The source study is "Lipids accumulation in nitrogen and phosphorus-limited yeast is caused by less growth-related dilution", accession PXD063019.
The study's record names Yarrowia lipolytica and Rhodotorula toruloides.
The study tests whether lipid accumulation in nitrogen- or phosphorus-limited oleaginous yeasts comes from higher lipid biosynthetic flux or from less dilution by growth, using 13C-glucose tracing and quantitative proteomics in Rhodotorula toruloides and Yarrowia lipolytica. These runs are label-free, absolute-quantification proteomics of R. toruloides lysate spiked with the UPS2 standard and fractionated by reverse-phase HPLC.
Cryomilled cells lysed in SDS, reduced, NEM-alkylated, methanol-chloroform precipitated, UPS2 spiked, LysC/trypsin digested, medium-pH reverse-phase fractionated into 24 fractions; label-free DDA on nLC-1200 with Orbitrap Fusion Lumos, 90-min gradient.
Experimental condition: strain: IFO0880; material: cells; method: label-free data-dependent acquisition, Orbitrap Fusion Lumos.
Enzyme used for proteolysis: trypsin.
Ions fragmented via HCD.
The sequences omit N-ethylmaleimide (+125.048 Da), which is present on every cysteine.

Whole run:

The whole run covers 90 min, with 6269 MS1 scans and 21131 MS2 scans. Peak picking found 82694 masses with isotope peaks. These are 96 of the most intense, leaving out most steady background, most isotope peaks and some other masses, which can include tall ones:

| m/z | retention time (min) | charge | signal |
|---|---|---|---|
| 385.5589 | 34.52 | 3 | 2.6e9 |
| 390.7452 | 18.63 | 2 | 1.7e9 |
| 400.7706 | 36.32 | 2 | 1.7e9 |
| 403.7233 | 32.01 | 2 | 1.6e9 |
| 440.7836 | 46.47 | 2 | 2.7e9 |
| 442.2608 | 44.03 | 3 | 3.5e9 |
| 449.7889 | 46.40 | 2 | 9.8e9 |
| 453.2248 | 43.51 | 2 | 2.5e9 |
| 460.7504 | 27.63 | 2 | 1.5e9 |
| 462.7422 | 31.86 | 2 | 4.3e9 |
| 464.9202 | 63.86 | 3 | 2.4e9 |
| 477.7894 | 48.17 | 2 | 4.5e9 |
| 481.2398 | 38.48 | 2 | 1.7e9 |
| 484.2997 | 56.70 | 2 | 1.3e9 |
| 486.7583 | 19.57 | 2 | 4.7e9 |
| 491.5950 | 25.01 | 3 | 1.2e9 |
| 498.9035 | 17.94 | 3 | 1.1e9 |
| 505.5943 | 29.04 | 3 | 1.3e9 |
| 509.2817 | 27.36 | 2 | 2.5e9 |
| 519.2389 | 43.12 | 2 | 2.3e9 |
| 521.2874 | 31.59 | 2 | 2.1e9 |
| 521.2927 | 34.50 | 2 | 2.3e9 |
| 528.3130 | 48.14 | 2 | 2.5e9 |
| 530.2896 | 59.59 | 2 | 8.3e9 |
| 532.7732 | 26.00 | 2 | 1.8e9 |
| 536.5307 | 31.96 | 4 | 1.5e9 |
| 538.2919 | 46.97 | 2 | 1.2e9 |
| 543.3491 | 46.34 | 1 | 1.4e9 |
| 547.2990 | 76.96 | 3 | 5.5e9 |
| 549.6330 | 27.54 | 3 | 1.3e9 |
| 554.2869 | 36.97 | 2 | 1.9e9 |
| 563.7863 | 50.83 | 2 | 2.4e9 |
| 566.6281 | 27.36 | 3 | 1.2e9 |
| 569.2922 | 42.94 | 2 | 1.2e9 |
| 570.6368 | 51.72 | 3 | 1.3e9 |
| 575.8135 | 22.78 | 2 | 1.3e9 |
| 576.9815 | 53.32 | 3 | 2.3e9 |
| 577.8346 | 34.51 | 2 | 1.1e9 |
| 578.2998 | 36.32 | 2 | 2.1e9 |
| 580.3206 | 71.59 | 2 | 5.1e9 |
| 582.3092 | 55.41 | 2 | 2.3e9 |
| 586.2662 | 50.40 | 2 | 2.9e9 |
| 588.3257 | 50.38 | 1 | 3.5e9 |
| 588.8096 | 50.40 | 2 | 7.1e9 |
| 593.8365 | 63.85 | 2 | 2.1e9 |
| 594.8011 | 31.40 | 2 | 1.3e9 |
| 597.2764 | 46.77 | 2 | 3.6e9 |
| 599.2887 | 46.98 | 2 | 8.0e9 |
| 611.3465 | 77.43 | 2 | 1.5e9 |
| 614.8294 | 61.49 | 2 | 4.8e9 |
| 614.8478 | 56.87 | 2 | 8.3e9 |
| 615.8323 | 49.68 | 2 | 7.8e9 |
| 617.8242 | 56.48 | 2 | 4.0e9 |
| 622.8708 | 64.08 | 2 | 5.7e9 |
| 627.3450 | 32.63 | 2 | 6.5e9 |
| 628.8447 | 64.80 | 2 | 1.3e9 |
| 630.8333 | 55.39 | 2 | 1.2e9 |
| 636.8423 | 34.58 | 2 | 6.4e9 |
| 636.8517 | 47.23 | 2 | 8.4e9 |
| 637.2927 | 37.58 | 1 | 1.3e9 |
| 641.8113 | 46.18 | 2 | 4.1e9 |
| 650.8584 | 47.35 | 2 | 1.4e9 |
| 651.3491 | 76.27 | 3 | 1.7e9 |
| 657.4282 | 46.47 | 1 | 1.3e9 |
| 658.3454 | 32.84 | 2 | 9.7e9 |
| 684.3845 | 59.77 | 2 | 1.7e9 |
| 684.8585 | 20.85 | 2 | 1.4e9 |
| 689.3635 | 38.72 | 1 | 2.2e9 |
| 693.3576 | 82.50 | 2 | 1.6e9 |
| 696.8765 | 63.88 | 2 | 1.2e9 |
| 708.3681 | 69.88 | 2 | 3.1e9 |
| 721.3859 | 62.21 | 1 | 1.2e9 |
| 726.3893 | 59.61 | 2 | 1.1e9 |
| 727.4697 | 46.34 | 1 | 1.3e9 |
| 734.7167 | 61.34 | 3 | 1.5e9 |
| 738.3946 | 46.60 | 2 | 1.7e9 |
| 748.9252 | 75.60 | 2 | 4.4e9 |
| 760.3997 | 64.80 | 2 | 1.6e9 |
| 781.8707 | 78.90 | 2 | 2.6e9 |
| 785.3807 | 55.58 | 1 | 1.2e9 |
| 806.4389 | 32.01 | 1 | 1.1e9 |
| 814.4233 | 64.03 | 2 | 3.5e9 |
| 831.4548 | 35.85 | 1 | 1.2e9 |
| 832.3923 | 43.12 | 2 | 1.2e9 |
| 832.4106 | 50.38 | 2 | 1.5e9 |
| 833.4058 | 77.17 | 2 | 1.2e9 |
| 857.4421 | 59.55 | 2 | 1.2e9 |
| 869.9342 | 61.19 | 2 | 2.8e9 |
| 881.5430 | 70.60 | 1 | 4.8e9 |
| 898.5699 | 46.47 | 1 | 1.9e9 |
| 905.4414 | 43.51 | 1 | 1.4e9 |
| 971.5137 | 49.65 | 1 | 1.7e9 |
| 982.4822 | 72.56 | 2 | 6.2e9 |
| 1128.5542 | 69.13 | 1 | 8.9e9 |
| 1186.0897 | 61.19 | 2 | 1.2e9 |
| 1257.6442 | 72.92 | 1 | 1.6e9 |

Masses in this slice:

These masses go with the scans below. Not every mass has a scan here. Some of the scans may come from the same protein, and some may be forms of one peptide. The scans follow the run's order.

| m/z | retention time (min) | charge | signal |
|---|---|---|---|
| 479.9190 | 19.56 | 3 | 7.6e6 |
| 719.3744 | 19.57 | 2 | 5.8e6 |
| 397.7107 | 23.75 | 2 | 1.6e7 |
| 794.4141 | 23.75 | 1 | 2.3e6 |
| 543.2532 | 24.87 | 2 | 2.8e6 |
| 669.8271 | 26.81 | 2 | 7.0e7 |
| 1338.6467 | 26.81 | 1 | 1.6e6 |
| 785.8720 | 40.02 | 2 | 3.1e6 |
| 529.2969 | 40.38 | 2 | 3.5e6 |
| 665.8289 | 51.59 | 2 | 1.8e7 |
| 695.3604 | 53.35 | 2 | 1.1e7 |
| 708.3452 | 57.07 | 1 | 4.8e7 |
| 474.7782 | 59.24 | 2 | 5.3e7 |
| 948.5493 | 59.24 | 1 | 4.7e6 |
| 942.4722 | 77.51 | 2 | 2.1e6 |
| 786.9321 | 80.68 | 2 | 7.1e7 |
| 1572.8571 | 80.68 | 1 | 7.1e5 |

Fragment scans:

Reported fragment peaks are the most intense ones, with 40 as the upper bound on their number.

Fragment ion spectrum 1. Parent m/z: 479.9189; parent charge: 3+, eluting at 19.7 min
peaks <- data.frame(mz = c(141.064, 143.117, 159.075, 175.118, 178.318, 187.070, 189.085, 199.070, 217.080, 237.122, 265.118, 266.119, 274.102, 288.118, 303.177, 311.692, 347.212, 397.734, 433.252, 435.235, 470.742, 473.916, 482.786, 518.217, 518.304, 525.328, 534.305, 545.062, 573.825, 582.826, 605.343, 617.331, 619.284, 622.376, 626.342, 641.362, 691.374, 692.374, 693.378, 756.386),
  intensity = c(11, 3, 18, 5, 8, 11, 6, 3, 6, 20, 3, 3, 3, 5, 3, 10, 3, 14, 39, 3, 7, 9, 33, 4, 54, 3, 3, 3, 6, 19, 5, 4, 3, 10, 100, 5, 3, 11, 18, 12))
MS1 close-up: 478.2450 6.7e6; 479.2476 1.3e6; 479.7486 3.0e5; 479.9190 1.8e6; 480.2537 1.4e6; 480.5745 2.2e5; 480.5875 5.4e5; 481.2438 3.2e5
Annotation: 175.12 y1+, 525.33 y4+, 622.38 y5+, 311.69 y5++, 347.21 y6++, 397.73 y7++, 433.25 y8++, 482.79 y9++, 518.30 y10++, 582.83 y11++, 626.34 y12++, 187.07 b2+, 274.10 b3+, 303.18 y5-NH3++, 573.83 y11-H2O++, 617.33 y12-H2O++, 159.08 a2+, 473.92 prec-H2O+++, 189.09 int(ES-CO), 199.07 int(ES-H2O), 217.08 int(ES), 288.12 int(SEA)
Candidate: GESEAVATAPPPRR
Confidence: very high, 99%
Next best: none close
Protein: Ubiquitin carboxyl-terminal hydrolase (FGENESH: predicted gene_4.117, A0A0K3CD58)

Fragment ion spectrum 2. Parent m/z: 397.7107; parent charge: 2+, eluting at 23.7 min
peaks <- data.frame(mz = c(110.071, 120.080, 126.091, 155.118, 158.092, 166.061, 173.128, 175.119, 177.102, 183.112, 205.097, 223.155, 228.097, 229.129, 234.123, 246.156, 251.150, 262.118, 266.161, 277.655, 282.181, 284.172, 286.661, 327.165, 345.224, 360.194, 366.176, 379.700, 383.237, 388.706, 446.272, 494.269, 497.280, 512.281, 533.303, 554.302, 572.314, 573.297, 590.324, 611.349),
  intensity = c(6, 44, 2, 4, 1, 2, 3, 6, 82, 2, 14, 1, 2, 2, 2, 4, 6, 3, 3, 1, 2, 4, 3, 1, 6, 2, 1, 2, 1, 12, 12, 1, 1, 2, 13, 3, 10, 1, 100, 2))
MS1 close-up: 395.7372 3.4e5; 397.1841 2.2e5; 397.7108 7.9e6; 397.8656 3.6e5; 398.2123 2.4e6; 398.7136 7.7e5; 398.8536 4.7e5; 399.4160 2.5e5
Annotation: 175.12 y1+, 246.16 y2+, 345.22 y3+, 446.27 y4+, 533.30 y5+, 590.32 y6+, 205.10 b2+, 262.12 b3+, 158.09 y1-NH3+, 229.13 y2-NH3+, 572.31 y6-H2O+, 573.30 y6-NH3+, 286.66 y6-H2O++, 360.19 y7-H2O++, 177.10 a2+, 234.12 a3+, 388.71 prec-H2O++, 120.08 immonium F
Candidate: GFGSTVAR
Confidence: very high, 99%
Next best: none close
Protein: S-adenosylmethionine transporter (FGENESH: predicted gene_2.113, A0A0K3C895)

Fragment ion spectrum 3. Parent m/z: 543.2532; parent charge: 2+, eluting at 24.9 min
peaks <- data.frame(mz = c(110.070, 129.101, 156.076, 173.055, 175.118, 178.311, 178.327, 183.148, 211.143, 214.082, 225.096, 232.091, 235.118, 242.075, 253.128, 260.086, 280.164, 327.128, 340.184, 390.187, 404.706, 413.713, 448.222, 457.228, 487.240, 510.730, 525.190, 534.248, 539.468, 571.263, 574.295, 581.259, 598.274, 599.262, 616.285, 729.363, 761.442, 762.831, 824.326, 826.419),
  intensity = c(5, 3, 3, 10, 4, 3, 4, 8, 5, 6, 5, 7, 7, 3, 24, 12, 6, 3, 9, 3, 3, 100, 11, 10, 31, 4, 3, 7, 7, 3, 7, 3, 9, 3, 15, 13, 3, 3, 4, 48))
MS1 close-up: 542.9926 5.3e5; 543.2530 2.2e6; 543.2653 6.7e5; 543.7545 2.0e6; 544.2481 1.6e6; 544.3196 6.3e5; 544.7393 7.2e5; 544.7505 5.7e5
Annotation: 156.08 y1+, 253.13 y2+, 390.19 y3+, 487.24 y4+, 616.29 y5+, 729.36 y6+, 826.42 y7+, 413.71 y7++, 457.23 y8++, 173.06 b2+, 260.09 b3+, 599.26 b6+, 235.12 y2-H2O+, 598.27 y5-H2O+, 404.71 y7-H2O++, 448.22 y8-H2O++, 242.08 b3-H2O+, 581.26 b6-H2O+, 232.09 a3+, 534.25 prec-H2O++, 183.15 int(PL-CO), 211.14 int(PL), 340.18 int(PLE), 574.30 int(PLEPH), 110.07 immonium H
Candidate: DGSPLEPHPH
Confidence: very high, 99%
Next best: none close
Protein: Uncharacterized protein (FGENESH: predicted gene_2.503, A0A0K3C9B2)

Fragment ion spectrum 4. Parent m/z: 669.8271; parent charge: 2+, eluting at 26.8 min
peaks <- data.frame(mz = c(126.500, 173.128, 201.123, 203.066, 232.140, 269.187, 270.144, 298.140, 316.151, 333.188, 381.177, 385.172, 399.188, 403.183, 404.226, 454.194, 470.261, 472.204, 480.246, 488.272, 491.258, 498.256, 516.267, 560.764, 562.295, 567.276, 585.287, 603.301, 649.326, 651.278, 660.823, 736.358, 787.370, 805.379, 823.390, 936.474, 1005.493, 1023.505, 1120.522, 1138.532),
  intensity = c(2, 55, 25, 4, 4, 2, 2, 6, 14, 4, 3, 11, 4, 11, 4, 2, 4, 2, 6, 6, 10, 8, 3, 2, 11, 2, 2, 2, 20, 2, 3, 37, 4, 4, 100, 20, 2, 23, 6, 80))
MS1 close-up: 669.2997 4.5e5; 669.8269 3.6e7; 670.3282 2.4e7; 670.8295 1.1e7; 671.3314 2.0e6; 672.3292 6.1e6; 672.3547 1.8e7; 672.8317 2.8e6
Annotation: 232.14 y2+, 333.19 y3+, 404.23 y4+, 491.26 y5+, 562.30 y6+, 649.33 y7+, 736.36 y8+, 823.39 y9+, 936.47 y10+, 1023.51 y11+, 1138.53 y12+, 201.12 b2+, 316.15 b3+, 403.18 b4+, 516.27 b5+, 603.30 b6+, 805.38 y9-H2O+, 1005.49 y11-H2O+, 1120.52 y12-H2O+, 560.76 y12-H2O++, 298.14 b3-H2O+, 385.17 b4-H2O+, 498.26 b5-H2O+, 585.29 b6-H2O+, 173.13 a2+, 488.27 a5+, 660.82 prec-H2O++, 203.07 int(DS)
Candidate: TVDSLSSSASATGR
Confidence: very high, 99%
Next best: none close
Protein: Ubiquitin carboxyl-terminal hydrolase (FGENESH: predicted gene_4.117, A0A0K3CD58)

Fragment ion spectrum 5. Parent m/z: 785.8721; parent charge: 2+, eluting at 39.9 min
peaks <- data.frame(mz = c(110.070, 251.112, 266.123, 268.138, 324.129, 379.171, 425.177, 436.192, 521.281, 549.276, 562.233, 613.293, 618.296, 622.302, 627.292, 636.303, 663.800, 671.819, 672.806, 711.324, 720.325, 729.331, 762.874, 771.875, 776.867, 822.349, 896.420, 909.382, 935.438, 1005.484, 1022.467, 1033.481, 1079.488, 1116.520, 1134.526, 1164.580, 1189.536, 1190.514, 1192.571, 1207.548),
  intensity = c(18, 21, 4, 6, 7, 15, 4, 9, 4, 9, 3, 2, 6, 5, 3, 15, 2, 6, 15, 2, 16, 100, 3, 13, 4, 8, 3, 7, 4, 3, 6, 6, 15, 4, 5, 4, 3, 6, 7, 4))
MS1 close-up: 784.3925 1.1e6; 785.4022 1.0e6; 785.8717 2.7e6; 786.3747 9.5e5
Annotation: 562.23 y4+, 822.35 y6+, 935.44 y7+, 1022.47 y8+, 549.28 b5+, 636.30 b6+, 896.42 b8+, 618.30 b6-H2O+, 521.28 a5+, 776.87 prec-H2O++
Candidate: FTRGSSLM(ox)IAFCP
Confidence: moderate, 80%
Next best: other, very low, 20%
Protein: Major facilitator superfamily domain-containing protein (AAT19DRAFT_12740, A0A2T0ACI3), if the peptide is right

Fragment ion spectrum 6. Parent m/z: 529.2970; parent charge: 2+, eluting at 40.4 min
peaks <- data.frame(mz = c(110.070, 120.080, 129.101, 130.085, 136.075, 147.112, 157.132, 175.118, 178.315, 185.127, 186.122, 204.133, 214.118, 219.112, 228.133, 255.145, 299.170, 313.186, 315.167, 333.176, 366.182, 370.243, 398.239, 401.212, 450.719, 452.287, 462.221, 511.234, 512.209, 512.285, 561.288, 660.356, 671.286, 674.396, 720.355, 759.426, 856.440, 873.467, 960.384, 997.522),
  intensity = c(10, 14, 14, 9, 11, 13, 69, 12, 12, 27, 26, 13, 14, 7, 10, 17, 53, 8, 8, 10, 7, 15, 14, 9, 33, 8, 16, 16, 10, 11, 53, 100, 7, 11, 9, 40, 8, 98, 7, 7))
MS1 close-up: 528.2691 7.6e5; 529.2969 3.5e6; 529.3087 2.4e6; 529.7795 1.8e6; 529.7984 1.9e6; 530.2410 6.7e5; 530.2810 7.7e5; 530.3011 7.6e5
Annotation: 147.11 y1+, 204.13 y2+, 333.18 y3+, 462.22 y4+, 561.29 y5+, 660.36 y6+, 759.43 y7+, 873.47 y8+, 185.13 b2+, 299.17 b3+, 398.24 b4+, 129.10 y1-H2O+, 130.09 y1-NH3+, 186.12 y2-H2O+, 315.17 y3-H2O+, 856.44 y8-NH3+, 157.13 a2+, 370.24 a4+, 214.12 int(NV), 228.13 int(LN), 313.19 int(NVV)
Candidate: ALNVVVEEGK
Confidence: very high, 99%
Next best: none close
Protein: Major facilitator superfamily domain-containing protein (AAT19DRAFT_12740, A0A2T0ACI3)

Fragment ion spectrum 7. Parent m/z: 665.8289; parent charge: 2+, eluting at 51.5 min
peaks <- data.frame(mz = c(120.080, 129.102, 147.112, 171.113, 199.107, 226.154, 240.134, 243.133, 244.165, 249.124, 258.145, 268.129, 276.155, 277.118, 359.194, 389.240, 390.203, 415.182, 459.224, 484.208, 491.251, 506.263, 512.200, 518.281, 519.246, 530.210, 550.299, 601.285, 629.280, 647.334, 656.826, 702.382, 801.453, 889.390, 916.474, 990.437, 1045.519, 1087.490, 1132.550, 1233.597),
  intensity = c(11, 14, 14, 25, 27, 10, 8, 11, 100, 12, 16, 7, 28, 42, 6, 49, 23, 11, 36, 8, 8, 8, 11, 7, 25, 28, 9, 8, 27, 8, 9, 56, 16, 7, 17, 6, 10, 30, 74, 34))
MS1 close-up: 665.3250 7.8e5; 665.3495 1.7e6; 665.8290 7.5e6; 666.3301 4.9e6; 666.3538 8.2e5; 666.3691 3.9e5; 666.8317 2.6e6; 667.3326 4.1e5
Annotation: 147.11 y1+, 244.17 y2+, 359.19 y3+, 506.26 y4+, 702.38 y6+, 801.45 y7+, 916.47 y8+, 1045.52 y9+, 1132.55 y10+, 1233.60 y11+, 199.11 b2+, 415.18 b4+, 530.21 b5+, 629.28 b6+, 1087.49 b10+, 129.10 y1-H2O+, 226.15 y2-H2O+, 268.13 b3-H2O+, 512.20 b5-H2O+, 171.11 a2+, 258.15 a3+, 601.29 a6+, 656.83 prec-H2O++, 459.22 int(PVFD), 120.08 immonium F
Candidate: PTSEDVPVFDPK
Confidence: very high, 99%
Next best: none close
Protein: a variant or close relative of Cdk-related kinase 1 (Rt10032_c01g0542, A0A511K942)

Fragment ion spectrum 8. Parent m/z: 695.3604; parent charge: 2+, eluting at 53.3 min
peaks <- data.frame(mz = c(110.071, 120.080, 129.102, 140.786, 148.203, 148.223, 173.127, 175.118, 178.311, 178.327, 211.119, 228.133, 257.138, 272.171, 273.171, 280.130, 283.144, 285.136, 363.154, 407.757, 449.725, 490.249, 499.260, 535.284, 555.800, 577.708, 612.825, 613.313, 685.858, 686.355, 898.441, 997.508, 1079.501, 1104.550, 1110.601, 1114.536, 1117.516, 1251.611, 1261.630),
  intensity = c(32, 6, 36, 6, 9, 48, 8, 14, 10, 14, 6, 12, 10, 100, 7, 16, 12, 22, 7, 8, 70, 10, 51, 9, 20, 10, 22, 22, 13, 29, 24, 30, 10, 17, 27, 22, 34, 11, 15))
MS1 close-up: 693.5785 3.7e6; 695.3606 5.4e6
Annotation: 280.13 y2+, 1114.54 y10+, 1261.63 y11+, 535.28 b5+, 898.44 b8+, 449.73 b8++, 997.51 b9+, 499.26 b9++, 1110.60 b10+, 555.80 b10++, 612.83 b11++, 490.25 b9-H2O++, 686.36 prec-H2O++, 228.13 int(IN), 110.07 immonium H, 120.08 immonium F
Candidate: KFTGTPEHVINF
Confidence: very high, 99%
Next best: none close
Protein: Glutamate synthase [NADH] (FGENESH: predicted gene_8.25, A0A0K3CF34)

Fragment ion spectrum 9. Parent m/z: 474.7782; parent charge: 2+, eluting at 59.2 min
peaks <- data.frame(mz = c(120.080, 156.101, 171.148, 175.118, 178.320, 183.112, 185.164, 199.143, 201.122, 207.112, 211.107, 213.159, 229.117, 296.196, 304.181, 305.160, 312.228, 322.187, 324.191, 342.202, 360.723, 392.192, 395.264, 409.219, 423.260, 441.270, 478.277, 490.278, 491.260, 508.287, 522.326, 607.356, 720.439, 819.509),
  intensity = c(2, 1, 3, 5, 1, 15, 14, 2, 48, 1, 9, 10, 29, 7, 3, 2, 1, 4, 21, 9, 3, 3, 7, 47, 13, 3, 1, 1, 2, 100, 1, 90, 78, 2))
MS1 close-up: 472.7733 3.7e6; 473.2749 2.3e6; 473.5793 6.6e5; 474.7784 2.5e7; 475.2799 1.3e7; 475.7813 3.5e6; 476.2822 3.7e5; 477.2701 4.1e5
Annotation: 175.12 y1+, 322.19 y2+, 409.22 y3+, 508.29 y4+, 607.36 y5+, 304.18 y5++, 720.44 y6+, 360.72 y6++, 819.51 y7+, 229.12 b2+, 342.20 b3+, 441.27 b4+, 305.16 y2-NH3+, 392.19 y3-NH3+, 490.28 y4-H2O+, 491.26 y4-NH3+, 211.11 b2-H2O+, 324.19 b3-H2O+, 423.26 b4-H2O+, 522.33 b5-H2O+, 201.12 a2+, 171.15 int(VV-CO), 185.16 int(VI-CO), 199.14 int(VV), 213.16 int(VI), 312.23 int(VIV), 120.08 immonium F
Candidate: EVIVVSFR
Confidence: very high, 99%
Next best: none close
Protein: BY PROTMAP: gi|472583625|gb|EMS21258.1| zinc finger, ZPR1-type protein [Rhodosporidium toruloides NP11] gi|647396987|emb|CDR39754.1| RHTO0S04e08724g1_1 [Rhodosporidium toruloides] (FGENESH: predicted gene_1.350, A0A0K3C4G0)

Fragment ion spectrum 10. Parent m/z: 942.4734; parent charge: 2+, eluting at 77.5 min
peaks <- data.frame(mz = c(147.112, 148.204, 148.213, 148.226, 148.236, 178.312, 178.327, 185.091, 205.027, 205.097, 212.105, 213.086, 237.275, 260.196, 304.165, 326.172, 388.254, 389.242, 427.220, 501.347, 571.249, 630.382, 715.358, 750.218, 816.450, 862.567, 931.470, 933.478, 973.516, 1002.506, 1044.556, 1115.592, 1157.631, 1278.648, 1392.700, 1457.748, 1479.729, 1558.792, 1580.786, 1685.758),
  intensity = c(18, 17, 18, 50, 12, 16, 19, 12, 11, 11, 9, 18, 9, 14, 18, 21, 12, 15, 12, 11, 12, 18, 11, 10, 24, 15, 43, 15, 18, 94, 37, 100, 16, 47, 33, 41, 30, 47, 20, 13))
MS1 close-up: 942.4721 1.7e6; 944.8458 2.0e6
Annotation: 147.11 y1+, 260.20 y2+, 388.25 y3+, 630.38 y5+, 816.45 y7+, 931.47 y8+, 1002.51 y9+, 1115.59 y10+, 1278.65 y11+, 1392.70 y12+, 1479.73 y13+, 1580.79 y14+, 205.10 b2+, 304.17 b3+
Candidate: FGVTSNYLADADELQIK
Confidence: very high, 99%
Next best: none close
Protein: Glutamate synthase [NADH] (FGENESH: predicted gene_8.25, A0A0K3CF34)

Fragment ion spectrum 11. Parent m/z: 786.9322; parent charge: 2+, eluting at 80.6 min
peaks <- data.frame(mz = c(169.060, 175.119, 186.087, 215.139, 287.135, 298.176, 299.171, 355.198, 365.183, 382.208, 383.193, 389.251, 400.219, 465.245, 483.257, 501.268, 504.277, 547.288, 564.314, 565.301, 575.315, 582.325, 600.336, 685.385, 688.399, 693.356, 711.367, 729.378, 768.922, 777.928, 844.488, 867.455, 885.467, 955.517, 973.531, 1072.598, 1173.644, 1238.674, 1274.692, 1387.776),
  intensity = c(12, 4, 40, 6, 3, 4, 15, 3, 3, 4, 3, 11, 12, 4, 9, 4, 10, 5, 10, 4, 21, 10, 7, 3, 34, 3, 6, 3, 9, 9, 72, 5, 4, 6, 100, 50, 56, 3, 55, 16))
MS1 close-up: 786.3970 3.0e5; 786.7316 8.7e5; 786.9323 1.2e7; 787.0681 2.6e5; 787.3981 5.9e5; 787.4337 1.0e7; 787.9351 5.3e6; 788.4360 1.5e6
Annotation: 175.12 y1+, 389.25 y3+, 504.28 y4+, 575.32 y5+, 688.40 y6+, 844.49 y8+, 973.53 y9+, 1072.60 y10+, 1173.64 y11+, 1274.69 y12+, 1387.78 y13+, 186.09 b2+, 299.17 b3+, 400.22 b4+, 501.27 b5+, 600.34 b6+, 729.38 b7+, 885.47 b9+, 955.52 y9-H2O+, 685.39 y13-H2O++, 169.06 b2-NH3+, 382.21 b4-H2O+, 383.19 b4-NH3+, 483.26 b5-H2O+, 582.33 b6-H2O+, 711.37 b7-H2O+, 867.46 b9-H2O+, 777.93 prec-H2O++, 215.14 int(LT)
Candidate: GQLTTVEGVIADTIR
Confidence: very high, 99%
Next best: none close
Protein: BY PROTMAP: gi|472583625|gb|EMS21258.1| zinc finger, ZPR1-type protein [Rhodosporidium toruloides NP11] gi|647396987|emb|CDR39754.1| RHTO0S04e08724g1_1 [Rhodosporidium toruloides] (FGENESH: predicted gene_1.350, A0A0K3C4G0)

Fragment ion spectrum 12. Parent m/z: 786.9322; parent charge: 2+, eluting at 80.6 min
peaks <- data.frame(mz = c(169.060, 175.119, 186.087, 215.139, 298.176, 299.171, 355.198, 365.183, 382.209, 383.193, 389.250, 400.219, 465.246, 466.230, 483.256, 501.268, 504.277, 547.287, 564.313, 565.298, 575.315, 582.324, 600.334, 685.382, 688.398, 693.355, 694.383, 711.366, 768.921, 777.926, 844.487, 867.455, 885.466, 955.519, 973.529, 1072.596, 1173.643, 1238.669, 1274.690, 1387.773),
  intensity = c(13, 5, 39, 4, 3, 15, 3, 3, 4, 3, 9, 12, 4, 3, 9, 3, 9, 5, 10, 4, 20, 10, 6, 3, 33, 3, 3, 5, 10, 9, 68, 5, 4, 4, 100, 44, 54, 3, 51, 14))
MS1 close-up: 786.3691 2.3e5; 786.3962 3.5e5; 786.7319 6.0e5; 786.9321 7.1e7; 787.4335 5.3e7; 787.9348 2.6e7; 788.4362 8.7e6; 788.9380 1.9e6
The same precursor as scan 11 and at about the same time. The peaks in common include scan 11's y5+, y6+, y8+, y9+, y10+, y11+, y12+ and y13+.
Annotation: 175.12 y1+, 389.25 y3+, 504.28 y4+, 575.32 y5+, 688.40 y6+, 844.49 y8+, 973.53 y9+, 1072.60 y10+, 1173.64 y11+, 1274.69 y12+, 1387.77 y13+, 186.09 b2+, 299.17 b3+, 400.22 b4+, 501.27 b5+, 600.33 b6+, 885.47 b9+, 955.52 y9-H2O+, 685.38 y13-H2O++, 169.06 b2-NH3+, 382.21 b4-H2O+, 383.19 b4-NH3+, 483.26 b5-H2O+, 582.32 b6-H2O+, 711.37 b7-H2O+, 867.46 b9-H2O+, 777.93 prec-H2O++, 215.14 int(LT)
Candidate: GQLTTVEGVIADTIR
Confidence: very high, 99%
Next best: none close
Protein: BY PROTMAP: gi|472583625|gb|EMS21258.1| zinc finger, ZPR1-type protein [Rhodosporidium toruloides NP11] gi|647396987|emb|CDR39754.1| RHTO0S04e08724g1_1 [Rhodosporidium toruloides] (FGENESH: predicted gene_1.350, A0A0K3C4G0)

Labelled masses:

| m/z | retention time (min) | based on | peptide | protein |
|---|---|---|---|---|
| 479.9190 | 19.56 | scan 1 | GESEAVATAPPPRR | Ubiquitin carboxyl-terminal hydrolase (A0A0K3CD58) |
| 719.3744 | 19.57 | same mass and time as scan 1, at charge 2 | GESEAVATAPPPRR | Ubiquitin carboxyl-terminal hydrolase (A0A0K3CD58) |
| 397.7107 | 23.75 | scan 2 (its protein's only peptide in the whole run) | GFGSTVAR | S-adenosylmethionine transporter (A0A0K3C895) (rests on one peptide) |
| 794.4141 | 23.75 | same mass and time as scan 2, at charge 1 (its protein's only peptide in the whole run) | GFGSTVAR | S-adenosylmethionine transporter (A0A0K3C895) (rests on one peptide) |
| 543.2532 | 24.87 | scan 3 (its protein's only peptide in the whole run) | DGSPLEPHPH | Uncharacterized protein (A0A0K3C9B2) (rests on one peptide) |
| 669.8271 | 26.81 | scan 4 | TVDSLSSSASATGR | Ubiquitin carboxyl-terminal hydrolase (A0A0K3CD58) |
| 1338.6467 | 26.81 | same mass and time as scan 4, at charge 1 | TVDSLSSSASATGR | Ubiquitin carboxyl-terminal hydrolase (A0A0K3CD58) |
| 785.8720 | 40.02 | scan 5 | FTRGSSLM(ox)IAFCP (uncertain) | Major facilitator superfamily domain-containing protein (A0A2T0ACI3), if the peptide is right |
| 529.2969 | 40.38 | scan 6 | ALNVVVEEGK | Major facilitator superfamily domain-containing protein (A0A2T0ACI3) |
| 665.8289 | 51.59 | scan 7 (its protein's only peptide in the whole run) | PTSEDVPVFDPK | a variant or close relative of Cdk-related kinase 1 (A0A511K942) (rests on one peptide) |
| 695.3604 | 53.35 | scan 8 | KFTGTPEHVINF | Glutamate synthase [NADH] (A0A0K3CF34) |
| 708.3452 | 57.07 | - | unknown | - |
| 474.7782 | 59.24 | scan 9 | EVIVVSFR | BY PROTMAP: gi|472583625|gb|EMS21258.1| zinc finger, ZPR1-type protein [Rhodosporidium toruloides NP11] gi|647396987|emb|CDR39754.1| RHTO0S04e08724g1_1 [Rhodosporidium toruloides] (A0A0K3C4G0) |
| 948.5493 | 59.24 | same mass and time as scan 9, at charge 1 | EVIVVSFR | BY PROTMAP: gi|472583625|gb|EMS21258.1| zinc finger, ZPR1-type protein [Rhodosporidium toruloides NP11] gi|647396987|emb|CDR39754.1| RHTO0S04e08724g1_1 [Rhodosporidium toruloides] (A0A0K3C4G0) |
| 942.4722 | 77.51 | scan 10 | FGVTSNYLADADELQIK | Glutamate synthase [NADH] (A0A0K3CF34) |
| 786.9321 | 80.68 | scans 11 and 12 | GQLTTVEGVIADTIR | BY PROTMAP: gi|472583625|gb|EMS21258.1| zinc finger, ZPR1-type protein [Rhodosporidium toruloides NP11] gi|647396987|emb|CDR39754.1| RHTO0S04e08724g1_1 [Rhodosporidium toruloides] (A0A0K3C4G0) |
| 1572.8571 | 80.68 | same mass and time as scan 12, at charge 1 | GQLTTVEGVIADTIR | BY PROTMAP: gi|472583625|gb|EMS21258.1| zinc finger, ZPR1-type protein [Rhodosporidium toruloides NP11] gi|647396987|emb|CDR39754.1| RHTO0S04e08724g1_1 [Rhodosporidium toruloides] (A0A0K3C4G0) |

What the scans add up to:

- Scans 1 and 4: 2 peptides of Ubiquitin carboxyl-terminal hydrolase (FGENESH: predicted gene_4.117, A0A0K3CD58). These scans cover residues 299-312 and 349-362 of its 974 residues.
- Scans 8 and 10: 2 peptides of Glutamate synthase [NADH] (FGENESH: predicted gene_8.25, A0A0K3CF34). These scans cover residues 1028-1044 and 1240-1251 of its 2169 residues.
- Scans 9, 11 and 12: 2 peptides of BY PROTMAP: gi|472583625|gb|EMS21258.1| zinc finger, ZPR1-type protein [Rhodosporidium toruloides NP11] gi|647396987|emb|CDR39754.1| RHTO0S04e08724g1_1 [Rhodosporidium toruloides] (FGENESH: predicted gene_1.350, A0A0K3C4G0). These scans cover residues 61-68 and 128-142 of its 489 residues.